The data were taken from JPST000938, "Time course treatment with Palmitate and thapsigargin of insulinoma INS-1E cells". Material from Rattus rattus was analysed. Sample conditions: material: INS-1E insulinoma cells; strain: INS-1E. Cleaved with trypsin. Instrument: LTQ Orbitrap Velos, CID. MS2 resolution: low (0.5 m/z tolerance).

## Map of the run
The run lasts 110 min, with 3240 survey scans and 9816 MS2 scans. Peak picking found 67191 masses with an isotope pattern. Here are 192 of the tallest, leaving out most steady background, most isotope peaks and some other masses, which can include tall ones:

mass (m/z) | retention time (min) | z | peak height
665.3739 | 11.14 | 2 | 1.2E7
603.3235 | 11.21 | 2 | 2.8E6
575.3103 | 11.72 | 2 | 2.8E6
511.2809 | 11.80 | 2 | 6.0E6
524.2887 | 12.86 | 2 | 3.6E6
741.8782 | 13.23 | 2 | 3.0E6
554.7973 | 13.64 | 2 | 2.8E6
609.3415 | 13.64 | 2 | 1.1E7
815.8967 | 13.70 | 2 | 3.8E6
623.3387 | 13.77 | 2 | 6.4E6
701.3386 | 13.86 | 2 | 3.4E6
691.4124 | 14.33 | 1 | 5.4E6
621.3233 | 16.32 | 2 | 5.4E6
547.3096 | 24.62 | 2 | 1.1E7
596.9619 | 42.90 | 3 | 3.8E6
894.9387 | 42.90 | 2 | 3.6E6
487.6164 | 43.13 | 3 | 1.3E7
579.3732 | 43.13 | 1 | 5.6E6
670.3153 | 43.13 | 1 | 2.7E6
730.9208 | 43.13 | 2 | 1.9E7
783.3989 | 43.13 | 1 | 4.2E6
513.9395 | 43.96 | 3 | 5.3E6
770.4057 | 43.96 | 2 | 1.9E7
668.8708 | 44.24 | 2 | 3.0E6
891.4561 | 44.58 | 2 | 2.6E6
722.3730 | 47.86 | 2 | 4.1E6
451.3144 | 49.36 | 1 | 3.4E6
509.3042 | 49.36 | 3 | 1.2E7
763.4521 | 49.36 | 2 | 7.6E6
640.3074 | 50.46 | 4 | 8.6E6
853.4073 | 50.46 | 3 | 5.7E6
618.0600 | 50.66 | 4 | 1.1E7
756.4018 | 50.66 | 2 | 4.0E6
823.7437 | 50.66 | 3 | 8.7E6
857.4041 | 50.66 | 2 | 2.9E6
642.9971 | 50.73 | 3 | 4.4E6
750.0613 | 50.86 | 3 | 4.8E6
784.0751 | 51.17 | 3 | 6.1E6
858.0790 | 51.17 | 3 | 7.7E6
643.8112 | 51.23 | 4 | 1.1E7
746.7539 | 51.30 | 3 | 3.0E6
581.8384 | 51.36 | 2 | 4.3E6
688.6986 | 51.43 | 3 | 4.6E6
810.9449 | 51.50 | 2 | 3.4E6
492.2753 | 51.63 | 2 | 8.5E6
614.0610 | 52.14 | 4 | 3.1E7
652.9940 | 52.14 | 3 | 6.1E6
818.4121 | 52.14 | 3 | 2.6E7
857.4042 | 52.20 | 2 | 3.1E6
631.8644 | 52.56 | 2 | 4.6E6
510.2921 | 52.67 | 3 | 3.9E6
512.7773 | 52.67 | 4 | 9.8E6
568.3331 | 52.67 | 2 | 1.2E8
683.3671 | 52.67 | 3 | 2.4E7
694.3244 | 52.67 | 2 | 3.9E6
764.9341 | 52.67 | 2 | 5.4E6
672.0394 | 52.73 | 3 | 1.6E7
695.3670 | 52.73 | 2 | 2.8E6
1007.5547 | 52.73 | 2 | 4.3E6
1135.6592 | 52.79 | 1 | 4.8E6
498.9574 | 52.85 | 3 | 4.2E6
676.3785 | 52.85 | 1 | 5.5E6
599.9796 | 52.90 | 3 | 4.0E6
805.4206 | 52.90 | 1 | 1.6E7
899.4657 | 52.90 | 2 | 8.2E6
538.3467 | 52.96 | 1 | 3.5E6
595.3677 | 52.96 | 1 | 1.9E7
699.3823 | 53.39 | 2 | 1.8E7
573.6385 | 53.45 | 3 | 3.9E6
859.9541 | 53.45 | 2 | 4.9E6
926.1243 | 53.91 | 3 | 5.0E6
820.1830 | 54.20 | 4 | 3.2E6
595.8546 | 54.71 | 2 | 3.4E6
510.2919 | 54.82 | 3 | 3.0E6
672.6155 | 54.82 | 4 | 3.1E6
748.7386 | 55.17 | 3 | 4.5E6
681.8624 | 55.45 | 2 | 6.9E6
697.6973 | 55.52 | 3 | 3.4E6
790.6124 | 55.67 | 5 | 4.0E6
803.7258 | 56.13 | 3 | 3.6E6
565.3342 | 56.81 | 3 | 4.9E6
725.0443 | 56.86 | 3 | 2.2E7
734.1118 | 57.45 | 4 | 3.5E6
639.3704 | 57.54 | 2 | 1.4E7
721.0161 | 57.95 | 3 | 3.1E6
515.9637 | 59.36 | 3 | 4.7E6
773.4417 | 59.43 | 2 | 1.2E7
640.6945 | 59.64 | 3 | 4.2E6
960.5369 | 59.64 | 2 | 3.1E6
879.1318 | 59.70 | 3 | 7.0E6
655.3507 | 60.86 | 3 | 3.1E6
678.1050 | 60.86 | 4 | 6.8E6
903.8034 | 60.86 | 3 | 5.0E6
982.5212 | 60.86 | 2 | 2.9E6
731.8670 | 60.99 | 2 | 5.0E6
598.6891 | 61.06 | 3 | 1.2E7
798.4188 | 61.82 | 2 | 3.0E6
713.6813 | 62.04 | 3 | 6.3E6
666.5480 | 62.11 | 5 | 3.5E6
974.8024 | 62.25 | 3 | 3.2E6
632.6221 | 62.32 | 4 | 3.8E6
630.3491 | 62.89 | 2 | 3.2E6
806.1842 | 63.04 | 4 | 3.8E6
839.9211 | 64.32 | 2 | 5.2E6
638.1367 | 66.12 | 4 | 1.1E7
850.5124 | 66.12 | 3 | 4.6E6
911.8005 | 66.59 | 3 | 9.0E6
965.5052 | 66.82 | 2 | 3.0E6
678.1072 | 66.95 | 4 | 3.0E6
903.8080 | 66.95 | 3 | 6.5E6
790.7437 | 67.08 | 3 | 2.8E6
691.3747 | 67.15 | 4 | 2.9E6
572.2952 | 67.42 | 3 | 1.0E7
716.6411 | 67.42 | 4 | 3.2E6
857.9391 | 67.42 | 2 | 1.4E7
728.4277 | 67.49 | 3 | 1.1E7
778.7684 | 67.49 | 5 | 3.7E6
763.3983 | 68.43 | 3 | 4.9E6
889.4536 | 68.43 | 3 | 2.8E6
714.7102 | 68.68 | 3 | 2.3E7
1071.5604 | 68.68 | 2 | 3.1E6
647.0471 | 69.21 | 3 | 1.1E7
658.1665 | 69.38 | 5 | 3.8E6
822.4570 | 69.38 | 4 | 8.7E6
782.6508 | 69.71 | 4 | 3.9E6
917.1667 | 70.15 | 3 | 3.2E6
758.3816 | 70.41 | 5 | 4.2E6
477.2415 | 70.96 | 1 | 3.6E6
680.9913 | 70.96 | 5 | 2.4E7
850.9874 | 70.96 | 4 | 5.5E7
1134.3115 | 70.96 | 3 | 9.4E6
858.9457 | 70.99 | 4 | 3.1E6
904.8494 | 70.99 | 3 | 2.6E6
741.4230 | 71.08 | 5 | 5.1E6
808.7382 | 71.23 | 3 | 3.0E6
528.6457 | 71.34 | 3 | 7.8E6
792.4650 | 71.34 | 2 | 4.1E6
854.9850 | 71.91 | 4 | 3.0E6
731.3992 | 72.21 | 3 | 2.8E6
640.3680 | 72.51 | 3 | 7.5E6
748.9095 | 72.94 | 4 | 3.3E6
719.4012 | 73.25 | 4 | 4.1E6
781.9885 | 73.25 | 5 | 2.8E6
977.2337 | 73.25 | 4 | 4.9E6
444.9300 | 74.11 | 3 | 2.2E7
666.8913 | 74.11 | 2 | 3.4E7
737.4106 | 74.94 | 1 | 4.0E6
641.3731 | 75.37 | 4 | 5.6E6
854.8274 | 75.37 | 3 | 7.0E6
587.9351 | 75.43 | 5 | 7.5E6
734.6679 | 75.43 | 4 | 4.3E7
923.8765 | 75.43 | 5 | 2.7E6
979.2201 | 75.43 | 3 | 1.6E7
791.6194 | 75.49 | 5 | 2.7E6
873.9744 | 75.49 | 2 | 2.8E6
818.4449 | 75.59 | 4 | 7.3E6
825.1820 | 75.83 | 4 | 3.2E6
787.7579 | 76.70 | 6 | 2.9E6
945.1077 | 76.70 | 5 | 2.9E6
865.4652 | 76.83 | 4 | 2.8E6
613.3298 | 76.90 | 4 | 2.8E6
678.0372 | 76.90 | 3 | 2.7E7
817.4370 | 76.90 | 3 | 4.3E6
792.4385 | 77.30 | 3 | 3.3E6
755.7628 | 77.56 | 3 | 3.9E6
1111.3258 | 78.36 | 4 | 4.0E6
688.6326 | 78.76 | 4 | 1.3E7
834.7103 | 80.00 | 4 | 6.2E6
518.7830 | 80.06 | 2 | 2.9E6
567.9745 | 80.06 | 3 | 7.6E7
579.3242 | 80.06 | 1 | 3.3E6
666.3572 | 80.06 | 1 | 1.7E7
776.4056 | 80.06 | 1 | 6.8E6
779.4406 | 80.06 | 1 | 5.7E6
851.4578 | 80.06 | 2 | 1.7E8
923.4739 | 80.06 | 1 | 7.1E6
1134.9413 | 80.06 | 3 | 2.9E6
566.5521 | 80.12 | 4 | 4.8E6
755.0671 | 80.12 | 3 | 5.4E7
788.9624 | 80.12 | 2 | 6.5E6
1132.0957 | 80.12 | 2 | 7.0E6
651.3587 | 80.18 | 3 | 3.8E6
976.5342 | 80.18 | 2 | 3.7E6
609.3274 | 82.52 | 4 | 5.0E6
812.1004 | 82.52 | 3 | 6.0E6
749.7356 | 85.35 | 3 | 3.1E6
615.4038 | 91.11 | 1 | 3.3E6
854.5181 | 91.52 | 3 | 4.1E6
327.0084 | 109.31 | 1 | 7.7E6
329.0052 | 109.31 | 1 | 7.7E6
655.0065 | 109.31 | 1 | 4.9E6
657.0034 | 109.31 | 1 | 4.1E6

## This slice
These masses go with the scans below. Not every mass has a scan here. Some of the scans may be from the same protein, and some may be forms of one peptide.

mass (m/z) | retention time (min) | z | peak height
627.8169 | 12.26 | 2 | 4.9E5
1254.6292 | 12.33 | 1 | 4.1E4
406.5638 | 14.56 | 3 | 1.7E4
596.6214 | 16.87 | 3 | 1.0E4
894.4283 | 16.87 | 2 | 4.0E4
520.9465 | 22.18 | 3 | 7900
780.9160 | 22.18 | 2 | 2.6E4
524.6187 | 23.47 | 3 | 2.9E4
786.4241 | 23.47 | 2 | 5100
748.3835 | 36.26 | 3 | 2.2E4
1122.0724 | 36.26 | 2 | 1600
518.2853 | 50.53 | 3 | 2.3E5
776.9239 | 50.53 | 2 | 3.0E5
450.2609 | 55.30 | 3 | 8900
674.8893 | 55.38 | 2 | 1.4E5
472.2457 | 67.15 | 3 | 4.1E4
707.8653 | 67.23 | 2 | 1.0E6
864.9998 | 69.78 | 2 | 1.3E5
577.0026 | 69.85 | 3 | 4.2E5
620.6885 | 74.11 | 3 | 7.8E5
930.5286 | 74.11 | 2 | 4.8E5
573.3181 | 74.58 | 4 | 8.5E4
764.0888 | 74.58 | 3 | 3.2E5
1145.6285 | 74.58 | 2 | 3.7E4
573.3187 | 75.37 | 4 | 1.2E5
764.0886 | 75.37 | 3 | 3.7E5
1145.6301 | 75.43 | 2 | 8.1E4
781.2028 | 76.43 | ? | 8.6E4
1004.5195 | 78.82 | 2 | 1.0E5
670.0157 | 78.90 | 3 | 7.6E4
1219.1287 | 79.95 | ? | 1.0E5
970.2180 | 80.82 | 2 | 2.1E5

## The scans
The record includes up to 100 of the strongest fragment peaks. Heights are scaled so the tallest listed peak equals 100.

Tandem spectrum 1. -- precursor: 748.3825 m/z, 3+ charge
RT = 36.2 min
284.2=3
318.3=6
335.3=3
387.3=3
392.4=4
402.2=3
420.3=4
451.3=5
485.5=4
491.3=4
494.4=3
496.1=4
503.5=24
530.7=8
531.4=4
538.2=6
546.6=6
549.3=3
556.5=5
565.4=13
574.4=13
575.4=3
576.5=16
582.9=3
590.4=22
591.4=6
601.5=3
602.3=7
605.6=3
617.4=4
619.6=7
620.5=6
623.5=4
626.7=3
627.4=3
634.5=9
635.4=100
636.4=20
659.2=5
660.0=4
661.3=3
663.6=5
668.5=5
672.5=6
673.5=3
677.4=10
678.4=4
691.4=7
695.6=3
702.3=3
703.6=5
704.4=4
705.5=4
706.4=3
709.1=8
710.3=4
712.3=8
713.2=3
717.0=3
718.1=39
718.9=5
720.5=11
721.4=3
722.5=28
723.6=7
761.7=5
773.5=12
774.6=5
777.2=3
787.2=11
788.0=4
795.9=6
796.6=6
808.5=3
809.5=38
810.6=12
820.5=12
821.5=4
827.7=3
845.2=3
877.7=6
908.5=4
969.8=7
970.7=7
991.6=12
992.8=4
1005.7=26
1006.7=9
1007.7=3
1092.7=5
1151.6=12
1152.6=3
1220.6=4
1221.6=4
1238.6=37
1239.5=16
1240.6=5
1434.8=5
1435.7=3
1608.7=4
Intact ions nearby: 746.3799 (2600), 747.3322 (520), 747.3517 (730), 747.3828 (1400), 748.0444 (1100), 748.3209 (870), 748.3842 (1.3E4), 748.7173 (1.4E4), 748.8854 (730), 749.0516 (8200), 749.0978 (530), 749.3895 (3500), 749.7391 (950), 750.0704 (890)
Fragment annotation: 451.3: y1, 635.4: y3, 722.5: y4, 809.5: y5, 908.5: y6, 1005.7: y7, 503.5: y7^2, 1092.7: y8, 420.3: b1, 491.3: b2, 590.4: b3, 691.4: b4, 820.5: b5, 991.6: b7, 1151.6: b8, 576.5: b8^2, 1238.6: b9, 1434.8: b11, 718.1: b11^2, 617.4: y3-18, 1220.6: b9-18, 1221.6: b9-17, 392.4: a1, 591.4: b3+i, 636.4: y3+i, 723.6: y4+i, 810.6: y5+i, 821.5: b5+i, 992.8: b7+i, 1006.7: y7+i, 1152.6: b8+i, 1239.5: b9+i, 1435.7: b11+i
Possible peptides:
1. [iTRAQ8plex]-DAVTEGNC[Carbamidomethyl]SPVSSPSK[iTRAQ8plex] (0.99)

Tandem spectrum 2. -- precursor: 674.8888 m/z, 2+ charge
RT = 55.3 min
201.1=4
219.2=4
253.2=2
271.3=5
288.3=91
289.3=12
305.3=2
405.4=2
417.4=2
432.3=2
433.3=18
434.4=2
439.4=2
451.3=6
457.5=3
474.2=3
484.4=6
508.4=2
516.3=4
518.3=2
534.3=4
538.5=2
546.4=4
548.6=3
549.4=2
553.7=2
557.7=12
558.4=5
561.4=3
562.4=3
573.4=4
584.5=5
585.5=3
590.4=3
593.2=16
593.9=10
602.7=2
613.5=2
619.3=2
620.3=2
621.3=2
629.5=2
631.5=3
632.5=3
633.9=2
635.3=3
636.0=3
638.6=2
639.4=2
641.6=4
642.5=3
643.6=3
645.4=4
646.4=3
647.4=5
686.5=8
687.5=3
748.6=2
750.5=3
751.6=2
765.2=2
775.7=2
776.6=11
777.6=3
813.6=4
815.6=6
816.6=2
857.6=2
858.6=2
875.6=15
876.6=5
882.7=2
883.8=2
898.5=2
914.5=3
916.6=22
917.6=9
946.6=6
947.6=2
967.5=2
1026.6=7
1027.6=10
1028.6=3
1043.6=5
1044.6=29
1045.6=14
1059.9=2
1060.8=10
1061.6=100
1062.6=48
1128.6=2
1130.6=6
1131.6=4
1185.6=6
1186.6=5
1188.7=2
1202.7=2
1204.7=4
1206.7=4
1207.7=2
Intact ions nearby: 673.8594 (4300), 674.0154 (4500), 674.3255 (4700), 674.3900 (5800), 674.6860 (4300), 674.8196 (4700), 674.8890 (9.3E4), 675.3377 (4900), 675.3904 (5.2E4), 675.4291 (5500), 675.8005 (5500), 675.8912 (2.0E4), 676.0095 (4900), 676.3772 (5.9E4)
Fragment annotation: 288.3: y2, 573.4: y5, 686.5: y6, 815.6: y7, 916.6: y8, 433.3: b1, 534.3: b2, 776.6: b4, 875.6: b5, 946.6: b6, 1061.6: b7, 271.3: y2-17, 516.3: b2-18, 645.4: b3-18, 857.6: b5-18, 1043.6: b7-18, 1044.6: b7-17, 405.4: a1, 434.4: b1+i, 687.5: y6+i, 777.6: b4+i, 816.6: y7+i, 876.6: b5+i, 917.6: y8+i, 947.6: b6+i, 1045.6: b7-17+i, 1062.6: b7+i
Possible peptides:
1. [iTRAQ8plex]-QTELVADLR (0.99)

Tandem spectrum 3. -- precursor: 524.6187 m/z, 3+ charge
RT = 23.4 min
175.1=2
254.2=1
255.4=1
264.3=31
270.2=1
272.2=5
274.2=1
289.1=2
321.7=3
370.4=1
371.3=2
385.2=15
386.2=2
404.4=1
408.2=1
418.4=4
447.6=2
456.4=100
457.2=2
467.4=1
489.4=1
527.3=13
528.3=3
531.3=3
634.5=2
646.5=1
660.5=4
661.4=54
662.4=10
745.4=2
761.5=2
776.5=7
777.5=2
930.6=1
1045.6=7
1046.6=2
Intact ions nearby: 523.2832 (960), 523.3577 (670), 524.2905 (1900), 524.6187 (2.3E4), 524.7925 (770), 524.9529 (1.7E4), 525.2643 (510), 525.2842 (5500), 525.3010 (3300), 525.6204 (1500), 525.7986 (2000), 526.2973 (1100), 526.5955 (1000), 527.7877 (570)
Fragment annotation: 175.1: y1, 527.3: y4, 264.3: y4^2, 321.7: y5^2, 272.2: y7^3, 456.4: y8^2, 385.2: y11^3, 418.4: b1, 489.4: b2, 661.4: b4, 1045.6: b8, 662.4: b4+i, 1046.6: b8+i
Possible peptides:
1. [iTRAQ8plex]-LAGDPGDDPRVR (0.99)

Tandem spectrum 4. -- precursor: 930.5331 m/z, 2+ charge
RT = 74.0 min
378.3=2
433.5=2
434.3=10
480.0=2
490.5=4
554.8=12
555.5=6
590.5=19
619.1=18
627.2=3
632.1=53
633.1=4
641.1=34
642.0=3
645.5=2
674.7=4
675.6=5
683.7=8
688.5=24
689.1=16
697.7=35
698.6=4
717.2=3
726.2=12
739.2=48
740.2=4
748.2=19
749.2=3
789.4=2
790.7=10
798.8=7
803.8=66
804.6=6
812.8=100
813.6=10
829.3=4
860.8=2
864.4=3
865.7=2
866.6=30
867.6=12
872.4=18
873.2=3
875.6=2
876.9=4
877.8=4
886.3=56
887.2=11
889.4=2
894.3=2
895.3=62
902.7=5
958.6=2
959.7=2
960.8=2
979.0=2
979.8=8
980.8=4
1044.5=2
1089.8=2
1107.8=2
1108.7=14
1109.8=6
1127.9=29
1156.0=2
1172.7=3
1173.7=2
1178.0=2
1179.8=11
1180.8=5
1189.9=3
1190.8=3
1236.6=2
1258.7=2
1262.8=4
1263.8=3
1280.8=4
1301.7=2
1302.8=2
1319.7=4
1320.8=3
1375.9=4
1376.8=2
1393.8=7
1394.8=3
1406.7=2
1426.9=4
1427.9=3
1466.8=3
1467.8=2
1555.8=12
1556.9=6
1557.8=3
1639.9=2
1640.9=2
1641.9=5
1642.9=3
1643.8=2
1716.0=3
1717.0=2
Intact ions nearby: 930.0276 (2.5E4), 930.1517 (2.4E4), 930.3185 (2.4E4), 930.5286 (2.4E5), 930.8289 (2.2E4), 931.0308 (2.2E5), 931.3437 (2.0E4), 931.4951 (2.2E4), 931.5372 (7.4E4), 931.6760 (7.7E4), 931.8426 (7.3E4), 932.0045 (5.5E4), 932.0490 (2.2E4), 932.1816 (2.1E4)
Fragment annotation: 1426.9: y10, 434.3: b1, 866.6: b2, 979.8: b3, 1108.7: b4, 1179.8: b5, 590.5: b5^2, 1280.8: b6, 641.1: b6^2, 1393.8: b7, 697.7: b7^2, 748.2: b8^2, 812.8: b9^2, 886.3: b10^2, 1262.8: b6-18, 632.1: b6-18^2, 1375.9: b7-18, 688.5: b7-18^2, 867.6: b2+i, 980.8: b3+i, 1109.8: b4+i, 1180.8: b5+i, 1394.8: b7+i, 1427.9: y10+i
Possible peptides:
1. [iTRAQ8plex]-EK[iTRAQ8plex]LEATITEFA (0.90)

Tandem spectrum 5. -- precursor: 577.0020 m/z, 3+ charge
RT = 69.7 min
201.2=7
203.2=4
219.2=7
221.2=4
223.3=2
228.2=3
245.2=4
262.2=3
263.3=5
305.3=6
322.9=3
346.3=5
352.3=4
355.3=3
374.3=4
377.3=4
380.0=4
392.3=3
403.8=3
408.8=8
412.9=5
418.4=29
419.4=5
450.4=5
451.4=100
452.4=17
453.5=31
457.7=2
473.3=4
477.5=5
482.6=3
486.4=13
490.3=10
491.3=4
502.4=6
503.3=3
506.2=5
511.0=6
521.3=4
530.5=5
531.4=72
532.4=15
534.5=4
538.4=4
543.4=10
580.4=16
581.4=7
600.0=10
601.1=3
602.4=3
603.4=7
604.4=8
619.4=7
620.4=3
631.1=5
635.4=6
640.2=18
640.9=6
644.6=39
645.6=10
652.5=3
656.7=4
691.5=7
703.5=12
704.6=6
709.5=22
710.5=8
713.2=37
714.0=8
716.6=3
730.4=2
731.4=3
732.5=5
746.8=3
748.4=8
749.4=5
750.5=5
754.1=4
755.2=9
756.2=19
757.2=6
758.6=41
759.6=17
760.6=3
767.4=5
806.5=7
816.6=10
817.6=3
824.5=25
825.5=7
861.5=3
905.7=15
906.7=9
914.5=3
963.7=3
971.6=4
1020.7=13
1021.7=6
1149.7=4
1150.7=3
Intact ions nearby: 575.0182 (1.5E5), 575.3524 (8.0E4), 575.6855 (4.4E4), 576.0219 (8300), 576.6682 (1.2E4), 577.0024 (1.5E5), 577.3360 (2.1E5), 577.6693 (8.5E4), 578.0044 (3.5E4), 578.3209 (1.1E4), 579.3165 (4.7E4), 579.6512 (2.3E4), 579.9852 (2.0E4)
Fragment annotation: 451.4: y1, 580.4: y2, 709.5: y3, 824.5: y4, 412.9: y4^2, 971.6: y5, 486.4: y5^2, 543.4: y6^2, 600.0: y7^2, 418.4: b1, 531.4: b2, 644.6: b3, 758.6: b4, 905.7: b5, 453.5: b5^2, 1020.7: b6, 1149.7: b7, 640.2: b8^2, 691.5: y3-18, 419.4: b1+i, 452.4: y1+i, 532.4: b2+i, 581.4: y2+i, 645.6: b3+i, 710.5: y3+i, 759.6: b4+i, 825.5: y4+i, 906.7: b5+i, 1021.7: b6+i, 1150.7: b7+i
Possible peptides:
1. [iTRAQ8plex]-LILNFDEEK[iTRAQ8plex] (0.99)

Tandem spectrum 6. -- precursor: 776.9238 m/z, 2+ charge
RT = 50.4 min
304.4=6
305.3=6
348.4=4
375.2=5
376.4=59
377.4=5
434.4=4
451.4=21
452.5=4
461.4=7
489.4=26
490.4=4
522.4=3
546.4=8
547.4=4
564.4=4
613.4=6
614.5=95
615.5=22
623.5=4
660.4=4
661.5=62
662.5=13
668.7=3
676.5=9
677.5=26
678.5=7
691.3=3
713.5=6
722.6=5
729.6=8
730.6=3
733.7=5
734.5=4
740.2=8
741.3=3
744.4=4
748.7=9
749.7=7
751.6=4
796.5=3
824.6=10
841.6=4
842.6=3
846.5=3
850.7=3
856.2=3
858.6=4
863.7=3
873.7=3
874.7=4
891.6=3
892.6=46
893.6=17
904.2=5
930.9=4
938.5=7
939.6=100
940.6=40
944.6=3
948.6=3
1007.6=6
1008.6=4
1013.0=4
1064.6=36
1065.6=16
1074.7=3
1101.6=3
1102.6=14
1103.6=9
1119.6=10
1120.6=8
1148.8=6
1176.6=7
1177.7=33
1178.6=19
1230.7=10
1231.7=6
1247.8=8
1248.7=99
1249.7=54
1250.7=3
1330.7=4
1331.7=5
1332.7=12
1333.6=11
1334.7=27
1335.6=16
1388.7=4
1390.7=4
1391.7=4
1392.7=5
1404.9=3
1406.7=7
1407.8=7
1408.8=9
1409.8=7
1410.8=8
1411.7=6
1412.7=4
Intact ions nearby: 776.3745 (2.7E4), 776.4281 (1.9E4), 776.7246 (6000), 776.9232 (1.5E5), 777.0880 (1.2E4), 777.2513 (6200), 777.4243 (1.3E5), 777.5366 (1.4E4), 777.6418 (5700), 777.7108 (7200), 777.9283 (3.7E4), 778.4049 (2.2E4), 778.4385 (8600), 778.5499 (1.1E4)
Fragment annotation: 451.4: y1, 614.5: y2, 729.6: y3, 892.6: y4, 1007.6: y5, 1064.6: y6, 1177.7: y7, 376.4: b1, 489.4: b2, 546.4: b3, 661.5: b4, 824.6: b5, 939.6: b6, 1102.6: b7, 434.4: y1-17, 348.4: a1, 461.4: a2, 796.5: a5, 377.4: b1+i, 452.5: y1+i, 490.4: b2+i, 615.5: y2+i, 662.5: b4+i, 730.6: y3+i, 893.6: y4+i, 940.6: b6+i, 1008.6: y5+i, 1065.6: y6+i, 1103.6: b7+i, 1178.6: y7+i
Possible peptides:
1. [iTRAQ8plex]-ALGDYDYK[iTRAQ8plex] (0.99)

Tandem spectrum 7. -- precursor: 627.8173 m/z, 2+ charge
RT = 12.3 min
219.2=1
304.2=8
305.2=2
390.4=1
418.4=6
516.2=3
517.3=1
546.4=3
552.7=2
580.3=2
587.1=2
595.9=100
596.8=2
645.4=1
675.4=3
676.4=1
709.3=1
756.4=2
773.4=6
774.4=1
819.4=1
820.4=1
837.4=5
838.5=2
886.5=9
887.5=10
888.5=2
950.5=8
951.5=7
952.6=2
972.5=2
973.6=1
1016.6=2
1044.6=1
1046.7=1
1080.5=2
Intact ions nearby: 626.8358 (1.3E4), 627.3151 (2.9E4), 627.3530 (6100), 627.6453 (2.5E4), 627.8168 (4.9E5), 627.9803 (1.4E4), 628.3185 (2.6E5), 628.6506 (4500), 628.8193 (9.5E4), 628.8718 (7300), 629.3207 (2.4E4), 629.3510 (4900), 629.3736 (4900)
Fragment annotation: 304.2: y2, 837.4: y6, 418.4: b1, 546.4: b2, 675.4: b3, 951.5: b5, 1080.5: b6, 676.4: b3+i, 838.5: y6+i, 952.6: b5+i
Possible peptides:
1. [iTRAQ8plex]-IQEM[Oxidation]EER (0.90)

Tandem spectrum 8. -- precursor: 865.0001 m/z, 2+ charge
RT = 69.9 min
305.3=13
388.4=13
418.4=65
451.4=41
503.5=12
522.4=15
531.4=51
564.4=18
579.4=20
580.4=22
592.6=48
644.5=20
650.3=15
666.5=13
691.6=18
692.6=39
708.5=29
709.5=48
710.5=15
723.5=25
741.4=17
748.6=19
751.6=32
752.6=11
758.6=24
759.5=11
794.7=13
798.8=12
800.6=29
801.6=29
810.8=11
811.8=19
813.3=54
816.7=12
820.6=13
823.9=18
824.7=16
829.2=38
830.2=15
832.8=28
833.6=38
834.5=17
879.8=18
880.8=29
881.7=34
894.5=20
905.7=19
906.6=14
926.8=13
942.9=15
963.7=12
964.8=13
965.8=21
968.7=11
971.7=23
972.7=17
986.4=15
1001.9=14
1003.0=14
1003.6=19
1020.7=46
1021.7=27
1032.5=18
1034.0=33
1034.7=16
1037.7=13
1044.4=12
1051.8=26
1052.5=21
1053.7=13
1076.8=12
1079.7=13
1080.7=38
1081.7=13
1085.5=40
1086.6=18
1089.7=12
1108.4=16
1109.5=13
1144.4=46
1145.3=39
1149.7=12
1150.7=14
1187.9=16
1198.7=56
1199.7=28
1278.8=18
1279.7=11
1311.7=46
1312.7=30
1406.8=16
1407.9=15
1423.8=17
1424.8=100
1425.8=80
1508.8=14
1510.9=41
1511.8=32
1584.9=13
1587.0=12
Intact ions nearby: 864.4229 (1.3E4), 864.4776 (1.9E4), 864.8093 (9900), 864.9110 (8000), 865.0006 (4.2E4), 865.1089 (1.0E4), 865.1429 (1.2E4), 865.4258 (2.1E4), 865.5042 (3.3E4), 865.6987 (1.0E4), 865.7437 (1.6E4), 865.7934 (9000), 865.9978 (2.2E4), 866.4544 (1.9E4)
The same neutral mass as scan 5, at another charge and at about the same time. Recurring here: scan 5's b4, b5, b6, b7, y1, y2, y3 and y5.
Fragment annotation: 451.4: y1, 580.4: y2, 709.5: y3, 971.7: y5, 1085.5: y6, 1198.7: y7, 1311.7: y8, 418.4: b1, 531.4: b2, 644.5: b3, 758.6: b4, 905.7: b5, 1020.7: b6, 1149.7: b7, 1278.8: b8, 1003.6: b6-17, 503.5: a2, 710.5: y3+i, 759.5: b4+i, 906.6: b5+i, 972.7: y5+i, 1021.7: b6+i, 1086.6: y6+i, 1199.7: y7+i, 1279.7: b8+i, 1312.7: y8+i
Possible peptides:
1. [iTRAQ8plex]-LILNFDEEK[iTRAQ8plex] (0.99)

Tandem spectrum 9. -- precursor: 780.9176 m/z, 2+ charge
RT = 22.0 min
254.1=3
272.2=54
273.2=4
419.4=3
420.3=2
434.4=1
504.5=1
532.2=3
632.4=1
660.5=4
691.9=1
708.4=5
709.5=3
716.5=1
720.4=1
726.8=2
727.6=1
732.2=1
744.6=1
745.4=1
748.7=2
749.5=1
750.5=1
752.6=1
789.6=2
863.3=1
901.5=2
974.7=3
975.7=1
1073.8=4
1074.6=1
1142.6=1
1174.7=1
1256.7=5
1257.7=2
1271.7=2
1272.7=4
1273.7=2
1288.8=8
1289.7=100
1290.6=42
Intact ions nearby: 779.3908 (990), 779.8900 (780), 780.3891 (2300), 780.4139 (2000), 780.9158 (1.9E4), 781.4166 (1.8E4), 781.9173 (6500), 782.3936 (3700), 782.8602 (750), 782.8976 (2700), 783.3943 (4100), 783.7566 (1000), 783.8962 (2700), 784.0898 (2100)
Fragment annotation: 272.2: y2, 419.4: b1, 660.5: b3, 789.6: b4, 974.7: b6, 1073.8: b7, 1289.7: b9, 254.1: y2-18, 1271.7: b9-18, 1272.7: b9-17, 975.7: b6+i, 1074.6: b7+i, 1273.7: b9-17+i, 1290.6: b9+i
Possible peptides:
1. [iTRAQ8plex]-NLQEGQVTDPR (0.99)

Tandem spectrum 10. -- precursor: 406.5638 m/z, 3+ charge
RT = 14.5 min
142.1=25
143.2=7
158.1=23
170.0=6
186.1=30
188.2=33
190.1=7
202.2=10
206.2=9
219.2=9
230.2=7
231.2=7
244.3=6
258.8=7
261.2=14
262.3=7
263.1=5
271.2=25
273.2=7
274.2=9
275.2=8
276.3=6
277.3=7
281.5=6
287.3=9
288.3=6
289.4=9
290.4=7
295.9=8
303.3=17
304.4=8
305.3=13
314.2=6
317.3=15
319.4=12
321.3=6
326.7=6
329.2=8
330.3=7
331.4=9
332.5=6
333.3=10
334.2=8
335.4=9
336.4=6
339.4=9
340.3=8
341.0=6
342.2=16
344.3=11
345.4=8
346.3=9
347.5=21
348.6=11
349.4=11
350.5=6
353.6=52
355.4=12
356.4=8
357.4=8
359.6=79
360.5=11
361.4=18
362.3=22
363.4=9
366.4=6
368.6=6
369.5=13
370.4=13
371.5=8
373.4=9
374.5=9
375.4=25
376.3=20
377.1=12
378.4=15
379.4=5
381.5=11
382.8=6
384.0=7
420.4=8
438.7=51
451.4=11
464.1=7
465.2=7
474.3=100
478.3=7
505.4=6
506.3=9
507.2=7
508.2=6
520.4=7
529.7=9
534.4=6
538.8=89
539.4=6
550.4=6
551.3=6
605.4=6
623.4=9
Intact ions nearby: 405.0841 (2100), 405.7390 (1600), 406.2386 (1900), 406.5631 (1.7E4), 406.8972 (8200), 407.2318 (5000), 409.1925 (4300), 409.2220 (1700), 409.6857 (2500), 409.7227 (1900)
Fragment annotation: 451.4: y1, 605.4: y3, 381.5: y4^2, 438.7: y5^2, 474.3: y6^2, 538.8: y7^2, 359.6: y7^3, 142.1: b1, 271.2: b2, 342.2: b3
Possible peptides:
1. [Acetyl]-VEADRPGK[iTRAQ8plex] (0.99)

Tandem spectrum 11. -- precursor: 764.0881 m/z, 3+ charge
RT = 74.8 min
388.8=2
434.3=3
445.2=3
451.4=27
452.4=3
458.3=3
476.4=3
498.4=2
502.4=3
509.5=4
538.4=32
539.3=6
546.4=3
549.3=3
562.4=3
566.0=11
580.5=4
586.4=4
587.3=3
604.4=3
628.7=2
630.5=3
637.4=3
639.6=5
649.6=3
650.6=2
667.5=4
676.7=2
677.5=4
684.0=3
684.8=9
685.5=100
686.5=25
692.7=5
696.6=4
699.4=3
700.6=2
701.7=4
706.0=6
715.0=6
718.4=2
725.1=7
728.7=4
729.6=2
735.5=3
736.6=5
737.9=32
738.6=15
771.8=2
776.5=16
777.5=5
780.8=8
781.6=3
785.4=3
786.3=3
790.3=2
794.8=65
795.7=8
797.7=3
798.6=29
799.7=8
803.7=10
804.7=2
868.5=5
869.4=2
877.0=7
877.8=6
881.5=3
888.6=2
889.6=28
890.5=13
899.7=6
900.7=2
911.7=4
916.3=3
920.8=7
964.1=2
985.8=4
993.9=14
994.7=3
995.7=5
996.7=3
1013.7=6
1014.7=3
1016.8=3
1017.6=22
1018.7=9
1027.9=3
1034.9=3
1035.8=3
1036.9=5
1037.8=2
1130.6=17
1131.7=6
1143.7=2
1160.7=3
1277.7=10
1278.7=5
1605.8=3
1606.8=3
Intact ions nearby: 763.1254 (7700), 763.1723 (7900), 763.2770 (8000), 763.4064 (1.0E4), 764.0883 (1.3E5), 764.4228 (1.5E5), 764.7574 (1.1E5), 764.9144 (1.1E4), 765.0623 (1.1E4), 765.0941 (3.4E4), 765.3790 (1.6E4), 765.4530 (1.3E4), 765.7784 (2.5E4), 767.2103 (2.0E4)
Fragment annotation: 451.4: y1, 538.4: y2, 685.5: y3, 798.6: y4, 899.7: y5, 1013.7: y6, 1160.7: y7, 637.4: y8^2, 549.3: b2, 677.5: b3, 776.5: b4, 889.6: b5, 1017.6: b6, 1130.6: b7, 566.0: b7^2, 1277.7: b8, 803.7: b11^2, 667.5: y3-18, 995.7: y6-18, 737.9: b10-18^2, 794.8: b11-18^2, 452.4: y1+i, 539.3: y2+i, 686.5: y3+i, 777.5: b4+i, 799.7: y4+i, 890.5: b5+i, 900.7: y5+i, 1014.7: y6+i, 1018.7: b6+i, 1131.7: b7+i, 1278.7: b8+i
Possible peptides:
1. [iTRAQ8plex]-EDQVIQLM[Oxidation]NTIFSK[iTRAQ8plex] (0.99)

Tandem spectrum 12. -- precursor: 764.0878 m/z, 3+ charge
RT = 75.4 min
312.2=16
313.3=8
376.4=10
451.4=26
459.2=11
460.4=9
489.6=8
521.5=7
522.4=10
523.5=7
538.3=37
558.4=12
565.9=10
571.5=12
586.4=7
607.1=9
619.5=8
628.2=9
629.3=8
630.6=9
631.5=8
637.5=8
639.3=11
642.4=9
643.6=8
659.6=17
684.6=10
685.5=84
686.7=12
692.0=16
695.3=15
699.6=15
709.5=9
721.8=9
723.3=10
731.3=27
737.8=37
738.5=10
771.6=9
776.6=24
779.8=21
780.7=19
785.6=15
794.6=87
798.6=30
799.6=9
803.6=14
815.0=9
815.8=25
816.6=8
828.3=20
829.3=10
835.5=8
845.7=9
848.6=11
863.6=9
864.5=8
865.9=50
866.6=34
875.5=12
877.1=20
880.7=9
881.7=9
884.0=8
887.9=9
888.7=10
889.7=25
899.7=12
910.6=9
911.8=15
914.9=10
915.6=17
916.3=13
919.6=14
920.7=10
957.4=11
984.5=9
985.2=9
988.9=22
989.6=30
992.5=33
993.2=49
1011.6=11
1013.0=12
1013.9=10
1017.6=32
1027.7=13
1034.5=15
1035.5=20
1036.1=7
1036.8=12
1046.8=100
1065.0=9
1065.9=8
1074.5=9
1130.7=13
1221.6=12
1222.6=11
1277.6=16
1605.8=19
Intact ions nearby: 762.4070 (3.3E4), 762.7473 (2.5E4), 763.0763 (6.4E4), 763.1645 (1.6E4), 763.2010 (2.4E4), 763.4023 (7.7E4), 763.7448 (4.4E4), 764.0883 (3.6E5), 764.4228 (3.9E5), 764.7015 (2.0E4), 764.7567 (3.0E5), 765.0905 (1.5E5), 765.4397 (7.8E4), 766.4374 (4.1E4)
The same precursor as scan 11. Recurring here: that scan's b8, b11^2, y1, y2, y3, y4, y5 and y8^2.
Fragment annotation: 451.4: y1, 538.3: y2, 685.5: y3, 798.6: y4, 899.7: y5, 637.5: y8^2, 776.6: b4, 889.7: b5, 1017.6: b6, 1130.7: b7, 565.9: b7^2, 1277.6: b8, 1605.8: b11, 803.6: b11^2, 877.1: b12^2, 630.6: b8-18^2, 737.8: b10-18^2, 794.6: b11-18^2, 911.8: b13-18^2, 799.6: y4+i
Possible peptides:
1. [iTRAQ8plex]-EDQVIQLM[Oxidation]NTIFSK[iTRAQ8plex] (0.99)

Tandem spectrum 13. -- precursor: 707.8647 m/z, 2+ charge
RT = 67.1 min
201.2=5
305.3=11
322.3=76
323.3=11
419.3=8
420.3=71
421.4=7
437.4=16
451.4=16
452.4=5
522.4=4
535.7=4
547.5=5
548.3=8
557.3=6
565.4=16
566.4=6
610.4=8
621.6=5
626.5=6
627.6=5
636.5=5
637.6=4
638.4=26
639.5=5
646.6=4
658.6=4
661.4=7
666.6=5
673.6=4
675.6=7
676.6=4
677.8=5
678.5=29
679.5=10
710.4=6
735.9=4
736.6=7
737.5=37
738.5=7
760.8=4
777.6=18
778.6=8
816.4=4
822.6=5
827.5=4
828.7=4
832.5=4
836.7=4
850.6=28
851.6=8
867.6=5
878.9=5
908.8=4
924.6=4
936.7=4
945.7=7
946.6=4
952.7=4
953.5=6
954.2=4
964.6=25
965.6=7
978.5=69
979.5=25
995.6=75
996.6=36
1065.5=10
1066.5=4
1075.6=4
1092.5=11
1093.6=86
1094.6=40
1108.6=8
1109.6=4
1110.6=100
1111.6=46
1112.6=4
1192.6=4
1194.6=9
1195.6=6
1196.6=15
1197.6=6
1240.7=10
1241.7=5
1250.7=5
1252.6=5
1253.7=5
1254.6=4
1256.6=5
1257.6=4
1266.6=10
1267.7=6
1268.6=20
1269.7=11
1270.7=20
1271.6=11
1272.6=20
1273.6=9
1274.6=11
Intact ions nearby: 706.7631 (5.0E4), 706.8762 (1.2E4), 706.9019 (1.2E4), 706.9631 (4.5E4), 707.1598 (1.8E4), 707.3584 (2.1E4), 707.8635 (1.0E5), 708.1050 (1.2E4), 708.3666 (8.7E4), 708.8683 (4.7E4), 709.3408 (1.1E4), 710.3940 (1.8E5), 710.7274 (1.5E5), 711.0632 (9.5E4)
Fragment annotation: 322.3: y2, 451.4: y3, 565.4: y4, 678.5: y5, 777.6: y6, 995.6: y7, 420.3: b1, 638.4: b2, 737.5: b3, 850.6: b4, 964.6: b5, 1093.6: b6, 1240.7: b7, 305.3: y2-17, 548.3: y4-17, 978.5: y7-17, 832.5: b4-18, 1075.6: b6-18, 610.4: a2, 822.6: a4, 421.4: b1+i, 452.4: y3+i, 566.4: y4+i, 639.5: b2+i, 679.5: y5+i, 738.5: b3+i, 778.6: y6+i, 851.6: b4+i, 965.6: b5+i, 979.5: y7-17+i, 996.6: y7+i, 1094.6: b6+i, 1241.7: b7+i
Possible peptides:
1. [iTRAQ8plex]-DW[Dioxidation]VLNEFR (0.90)

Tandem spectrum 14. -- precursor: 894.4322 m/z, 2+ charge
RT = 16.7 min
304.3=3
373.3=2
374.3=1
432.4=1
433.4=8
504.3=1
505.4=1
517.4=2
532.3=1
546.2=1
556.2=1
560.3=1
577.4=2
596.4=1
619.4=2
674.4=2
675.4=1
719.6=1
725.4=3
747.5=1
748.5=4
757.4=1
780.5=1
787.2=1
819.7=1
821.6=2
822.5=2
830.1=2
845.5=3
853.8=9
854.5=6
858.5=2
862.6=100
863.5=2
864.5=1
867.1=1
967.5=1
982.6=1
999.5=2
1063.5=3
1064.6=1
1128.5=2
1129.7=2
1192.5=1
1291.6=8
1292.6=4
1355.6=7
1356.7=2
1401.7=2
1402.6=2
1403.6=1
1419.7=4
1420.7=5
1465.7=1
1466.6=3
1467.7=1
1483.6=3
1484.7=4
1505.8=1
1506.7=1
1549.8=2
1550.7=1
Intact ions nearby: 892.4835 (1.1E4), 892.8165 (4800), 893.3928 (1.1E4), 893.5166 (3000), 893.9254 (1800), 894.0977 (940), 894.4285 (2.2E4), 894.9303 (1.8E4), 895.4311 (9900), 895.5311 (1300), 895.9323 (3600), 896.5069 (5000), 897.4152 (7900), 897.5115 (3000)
Fragment annotation: 304.3: y2, 821.6: y6, 1063.5: y8, 725.4: b3, 1484.7: b9, 1466.6: b9-18, 433.4: b1 or y3, 1064.6: y8+i
Possible peptides:
1. [iTRAQ8plex]-QYEQNM[Oxidation]QLEER (0.99)

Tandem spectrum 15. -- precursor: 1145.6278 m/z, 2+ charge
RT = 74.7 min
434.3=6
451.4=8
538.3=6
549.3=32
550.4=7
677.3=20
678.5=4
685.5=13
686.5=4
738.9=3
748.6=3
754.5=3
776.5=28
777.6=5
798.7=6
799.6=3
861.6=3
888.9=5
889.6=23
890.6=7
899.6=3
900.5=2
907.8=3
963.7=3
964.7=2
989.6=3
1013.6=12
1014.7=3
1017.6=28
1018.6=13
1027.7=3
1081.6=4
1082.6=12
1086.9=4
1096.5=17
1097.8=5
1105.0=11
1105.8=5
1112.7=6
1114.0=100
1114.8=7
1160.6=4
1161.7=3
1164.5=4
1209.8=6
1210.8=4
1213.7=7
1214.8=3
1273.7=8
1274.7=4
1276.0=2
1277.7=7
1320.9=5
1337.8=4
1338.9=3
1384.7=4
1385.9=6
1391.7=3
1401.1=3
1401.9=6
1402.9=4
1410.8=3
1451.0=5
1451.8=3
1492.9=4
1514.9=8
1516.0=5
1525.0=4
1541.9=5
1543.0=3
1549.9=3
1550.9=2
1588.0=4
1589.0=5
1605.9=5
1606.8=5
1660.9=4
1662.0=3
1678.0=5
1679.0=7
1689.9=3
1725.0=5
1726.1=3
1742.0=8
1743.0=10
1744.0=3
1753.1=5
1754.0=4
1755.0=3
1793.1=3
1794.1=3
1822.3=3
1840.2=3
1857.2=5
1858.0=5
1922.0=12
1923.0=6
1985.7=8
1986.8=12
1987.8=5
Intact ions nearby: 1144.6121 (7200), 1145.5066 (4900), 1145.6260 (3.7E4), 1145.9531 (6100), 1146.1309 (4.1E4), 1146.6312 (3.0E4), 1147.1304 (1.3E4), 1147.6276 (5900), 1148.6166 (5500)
Same neutral mass as scan 12, at another charge. The peaks in common include scan 12's b5, b6, b8, b11, y1, y2, y3 and y5.
Fragment annotation: 451.4: y1, 538.3: y2, 685.5: y3, 899.6: y5, 1013.6: y6, 1160.6: y7, 1273.7: y8, 1401.9: y9, 1514.9: y10, 1742.0: y12, 1857.2: y13, 549.3: b2, 677.3: b3, 776.5: b4, 889.6: b5, 1017.6: b6, 1277.7: b8, 1391.7: b9, 1492.9: b10, 1605.9: b11, 1112.7: b7-18, 1589.0: b11-17, 748.6: a4, 861.6: a5, 989.6: a6, 550.4: b2+i, 678.5: b3+i, 686.5: y3+i, 777.6: b4+i, 890.6: b5+i, 1014.7: y6+i, 1018.6: b6+i, 1161.7: y7+i, 1274.7: y8+i, 1402.9: y9+i, 1516.0: y10+i, 1606.8: b11+i, 1743.0: y12+i, 1858.0: y13+i
Possible peptides:
1. [iTRAQ8plex]-EDQVIQLM[Oxidation]NTIFSK[iTRAQ8plex] (0.99)

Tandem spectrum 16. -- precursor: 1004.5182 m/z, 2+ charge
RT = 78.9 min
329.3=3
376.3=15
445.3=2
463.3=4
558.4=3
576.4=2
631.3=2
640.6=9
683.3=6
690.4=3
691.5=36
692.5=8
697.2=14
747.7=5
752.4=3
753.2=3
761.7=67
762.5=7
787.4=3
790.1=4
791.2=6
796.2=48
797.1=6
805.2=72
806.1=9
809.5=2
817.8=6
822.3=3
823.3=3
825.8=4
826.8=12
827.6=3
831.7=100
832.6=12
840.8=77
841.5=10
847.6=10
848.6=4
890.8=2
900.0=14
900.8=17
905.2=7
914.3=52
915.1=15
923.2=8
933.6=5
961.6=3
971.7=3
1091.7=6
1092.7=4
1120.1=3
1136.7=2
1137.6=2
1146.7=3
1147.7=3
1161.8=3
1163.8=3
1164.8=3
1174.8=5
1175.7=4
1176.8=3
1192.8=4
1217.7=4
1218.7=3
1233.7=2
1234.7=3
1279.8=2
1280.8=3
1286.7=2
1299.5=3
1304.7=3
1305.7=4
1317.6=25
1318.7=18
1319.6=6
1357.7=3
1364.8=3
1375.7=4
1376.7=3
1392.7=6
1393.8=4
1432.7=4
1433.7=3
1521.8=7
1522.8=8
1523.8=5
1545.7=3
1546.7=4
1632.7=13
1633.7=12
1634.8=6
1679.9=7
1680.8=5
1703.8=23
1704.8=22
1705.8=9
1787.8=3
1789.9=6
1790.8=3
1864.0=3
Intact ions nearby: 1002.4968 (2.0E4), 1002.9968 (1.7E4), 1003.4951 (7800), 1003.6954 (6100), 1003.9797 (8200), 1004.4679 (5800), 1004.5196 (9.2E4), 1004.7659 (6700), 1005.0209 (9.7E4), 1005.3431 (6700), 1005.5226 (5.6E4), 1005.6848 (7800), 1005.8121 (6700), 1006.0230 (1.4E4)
Fragment annotation: 329.3: y2, 1317.6: y11, 1432.7: y12, 1545.7: y13, 1632.7: y14, 376.3: b1, 463.3: b2, 576.4: b3, 691.5: b4, 847.6: b5, 1091.7: b7, 1192.8: b8, 1279.8: b9, 640.6: b9^2, 1392.7: b10, 697.2: b10^2, 1521.8: b11, 761.7: b11^2, 805.2: b12^2, 1679.9: b13, 840.8: b13^2, 914.3: b14^2, 445.3: b2-18, 558.4: b3-18, 1174.8: b8-18, 1375.7: b10-17, 796.2: b12-18^2, 831.7: b13-18^2, 692.5: b4+i, 848.6: b5+i, 1092.7: b7+i, 1318.7: y11+i, 1376.7: b10-17+i, 1393.8: b10+i, 1433.7: y12+i, 1522.8: b11+i, 1633.7: y14+i, 1680.8: b13+i
Possible peptides:
1. [iTRAQ8plex]-ASLDRPFTSLESAFY (0.99)

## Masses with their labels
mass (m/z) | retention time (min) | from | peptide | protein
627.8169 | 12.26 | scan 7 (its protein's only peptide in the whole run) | [iTRAQ8plex]-IQEM[Oxidation]EER | Fnbp1 (rests on one peptide)
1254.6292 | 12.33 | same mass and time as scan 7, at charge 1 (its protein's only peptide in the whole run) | [iTRAQ8plex]-IQEM[Oxidation]EER | Fnbp1 (rests on one peptide)
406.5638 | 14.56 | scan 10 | [Acetyl]-VEADRPGK[iTRAQ8plex] | Rbmx (or a close relative)
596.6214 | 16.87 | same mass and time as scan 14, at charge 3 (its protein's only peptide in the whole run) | [iTRAQ8plex]-QYEQNM[Oxidation]QLEER | Mad1l1 (rests on one peptide)
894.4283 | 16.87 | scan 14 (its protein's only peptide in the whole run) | [iTRAQ8plex]-QYEQNM[Oxidation]QLEER | Mad1l1 (rests on one peptide)
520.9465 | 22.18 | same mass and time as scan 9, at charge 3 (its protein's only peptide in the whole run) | [iTRAQ8plex]-NLQEGQVTDPR | Cnot9 (rests on one peptide)
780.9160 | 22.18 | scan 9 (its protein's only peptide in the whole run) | [iTRAQ8plex]-NLQEGQVTDPR | Cnot9 (rests on one peptide)
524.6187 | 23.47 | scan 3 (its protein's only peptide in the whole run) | [iTRAQ8plex]-LAGDPGDDPRVR | Pdxp (rests on one peptide)
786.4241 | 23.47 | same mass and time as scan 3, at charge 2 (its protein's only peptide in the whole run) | [iTRAQ8plex]-LAGDPGDDPRVR | Pdxp (rests on one peptide)
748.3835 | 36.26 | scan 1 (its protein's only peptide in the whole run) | [iTRAQ8plex]-DAVTEGNC[Carbamidomethyl]SPVSSPSK[iTRAQ8plex] | Sphkap (rests on one peptide)
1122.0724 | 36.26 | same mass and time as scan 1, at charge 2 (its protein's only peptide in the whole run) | [iTRAQ8plex]-DAVTEGNC[Carbamidomethyl]SPVSSPSK[iTRAQ8plex] | Sphkap (rests on one peptide)
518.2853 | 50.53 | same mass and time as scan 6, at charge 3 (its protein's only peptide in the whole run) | [iTRAQ8plex]-ALGDYDYK[iTRAQ8plex] | Ppm1b (rests on one peptide)
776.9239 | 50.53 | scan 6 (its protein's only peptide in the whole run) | [iTRAQ8plex]-ALGDYDYK[iTRAQ8plex] | Ppm1b (rests on one peptide)
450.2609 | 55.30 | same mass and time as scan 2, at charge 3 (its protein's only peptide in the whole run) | [iTRAQ8plex]-QTELVADLR | Sgsm3 (rests on one peptide)
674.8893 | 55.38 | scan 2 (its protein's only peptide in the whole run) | [iTRAQ8plex]-QTELVADLR | Sgsm3 (rests on one peptide)
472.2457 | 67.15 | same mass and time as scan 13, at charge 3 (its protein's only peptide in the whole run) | [iTRAQ8plex]-DW[Dioxidation]VLNEFR | Ddx17 (rests on one peptide)
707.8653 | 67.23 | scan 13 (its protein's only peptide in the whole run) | [iTRAQ8plex]-DW[Dioxidation]VLNEFR | Ddx17 (rests on one peptide)
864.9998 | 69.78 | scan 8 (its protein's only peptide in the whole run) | [iTRAQ8plex]-LILNFDEEK[iTRAQ8plex] | Nol12 (rests on one peptide)
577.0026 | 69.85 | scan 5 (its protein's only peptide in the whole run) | [iTRAQ8plex]-LILNFDEEK[iTRAQ8plex] | Nol12 (rests on one peptide)
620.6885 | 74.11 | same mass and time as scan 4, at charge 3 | [iTRAQ8plex]-EK[iTRAQ8plex]LEATITEFA | Txn
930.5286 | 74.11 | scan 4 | [iTRAQ8plex]-EK[iTRAQ8plex]LEATITEFA | Txn
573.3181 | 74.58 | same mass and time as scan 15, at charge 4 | [iTRAQ8plex]-EDQVIQLM[Oxidation]NTIFSK[iTRAQ8plex] | Rpn2
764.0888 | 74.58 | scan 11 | [iTRAQ8plex]-EDQVIQLM[Oxidation]NTIFSK[iTRAQ8plex] | Rpn2
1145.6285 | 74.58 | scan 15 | [iTRAQ8plex]-EDQVIQLM[Oxidation]NTIFSK[iTRAQ8plex] | Rpn2
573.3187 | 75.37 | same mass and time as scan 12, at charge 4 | [iTRAQ8plex]-EDQVIQLM[Oxidation]NTIFSK[iTRAQ8plex] | Rpn2
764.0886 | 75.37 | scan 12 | [iTRAQ8plex]-EDQVIQLM[Oxidation]NTIFSK[iTRAQ8plex] | Rpn2
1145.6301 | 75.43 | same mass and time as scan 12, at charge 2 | [iTRAQ8plex]-EDQVIQLM[Oxidation]NTIFSK[iTRAQ8plex] | Rpn2
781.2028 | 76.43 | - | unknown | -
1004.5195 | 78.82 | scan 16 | [iTRAQ8plex]-ASLDRPFTSLESAFY | Rpn2
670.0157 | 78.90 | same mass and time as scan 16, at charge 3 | [iTRAQ8plex]-ASLDRPFTSLESAFY | Rpn2
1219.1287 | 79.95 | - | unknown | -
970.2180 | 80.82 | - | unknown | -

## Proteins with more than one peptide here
- Scans 11, 12, 15 and 16: 2 peptides of Dolichyl-diphosphooligosaccharide--protein glycosyltransferase subunit 2 (Rpn2, P25235, Rattus norvegicus). These scans cover residues 39-53 and 230-243 of its 631 residues.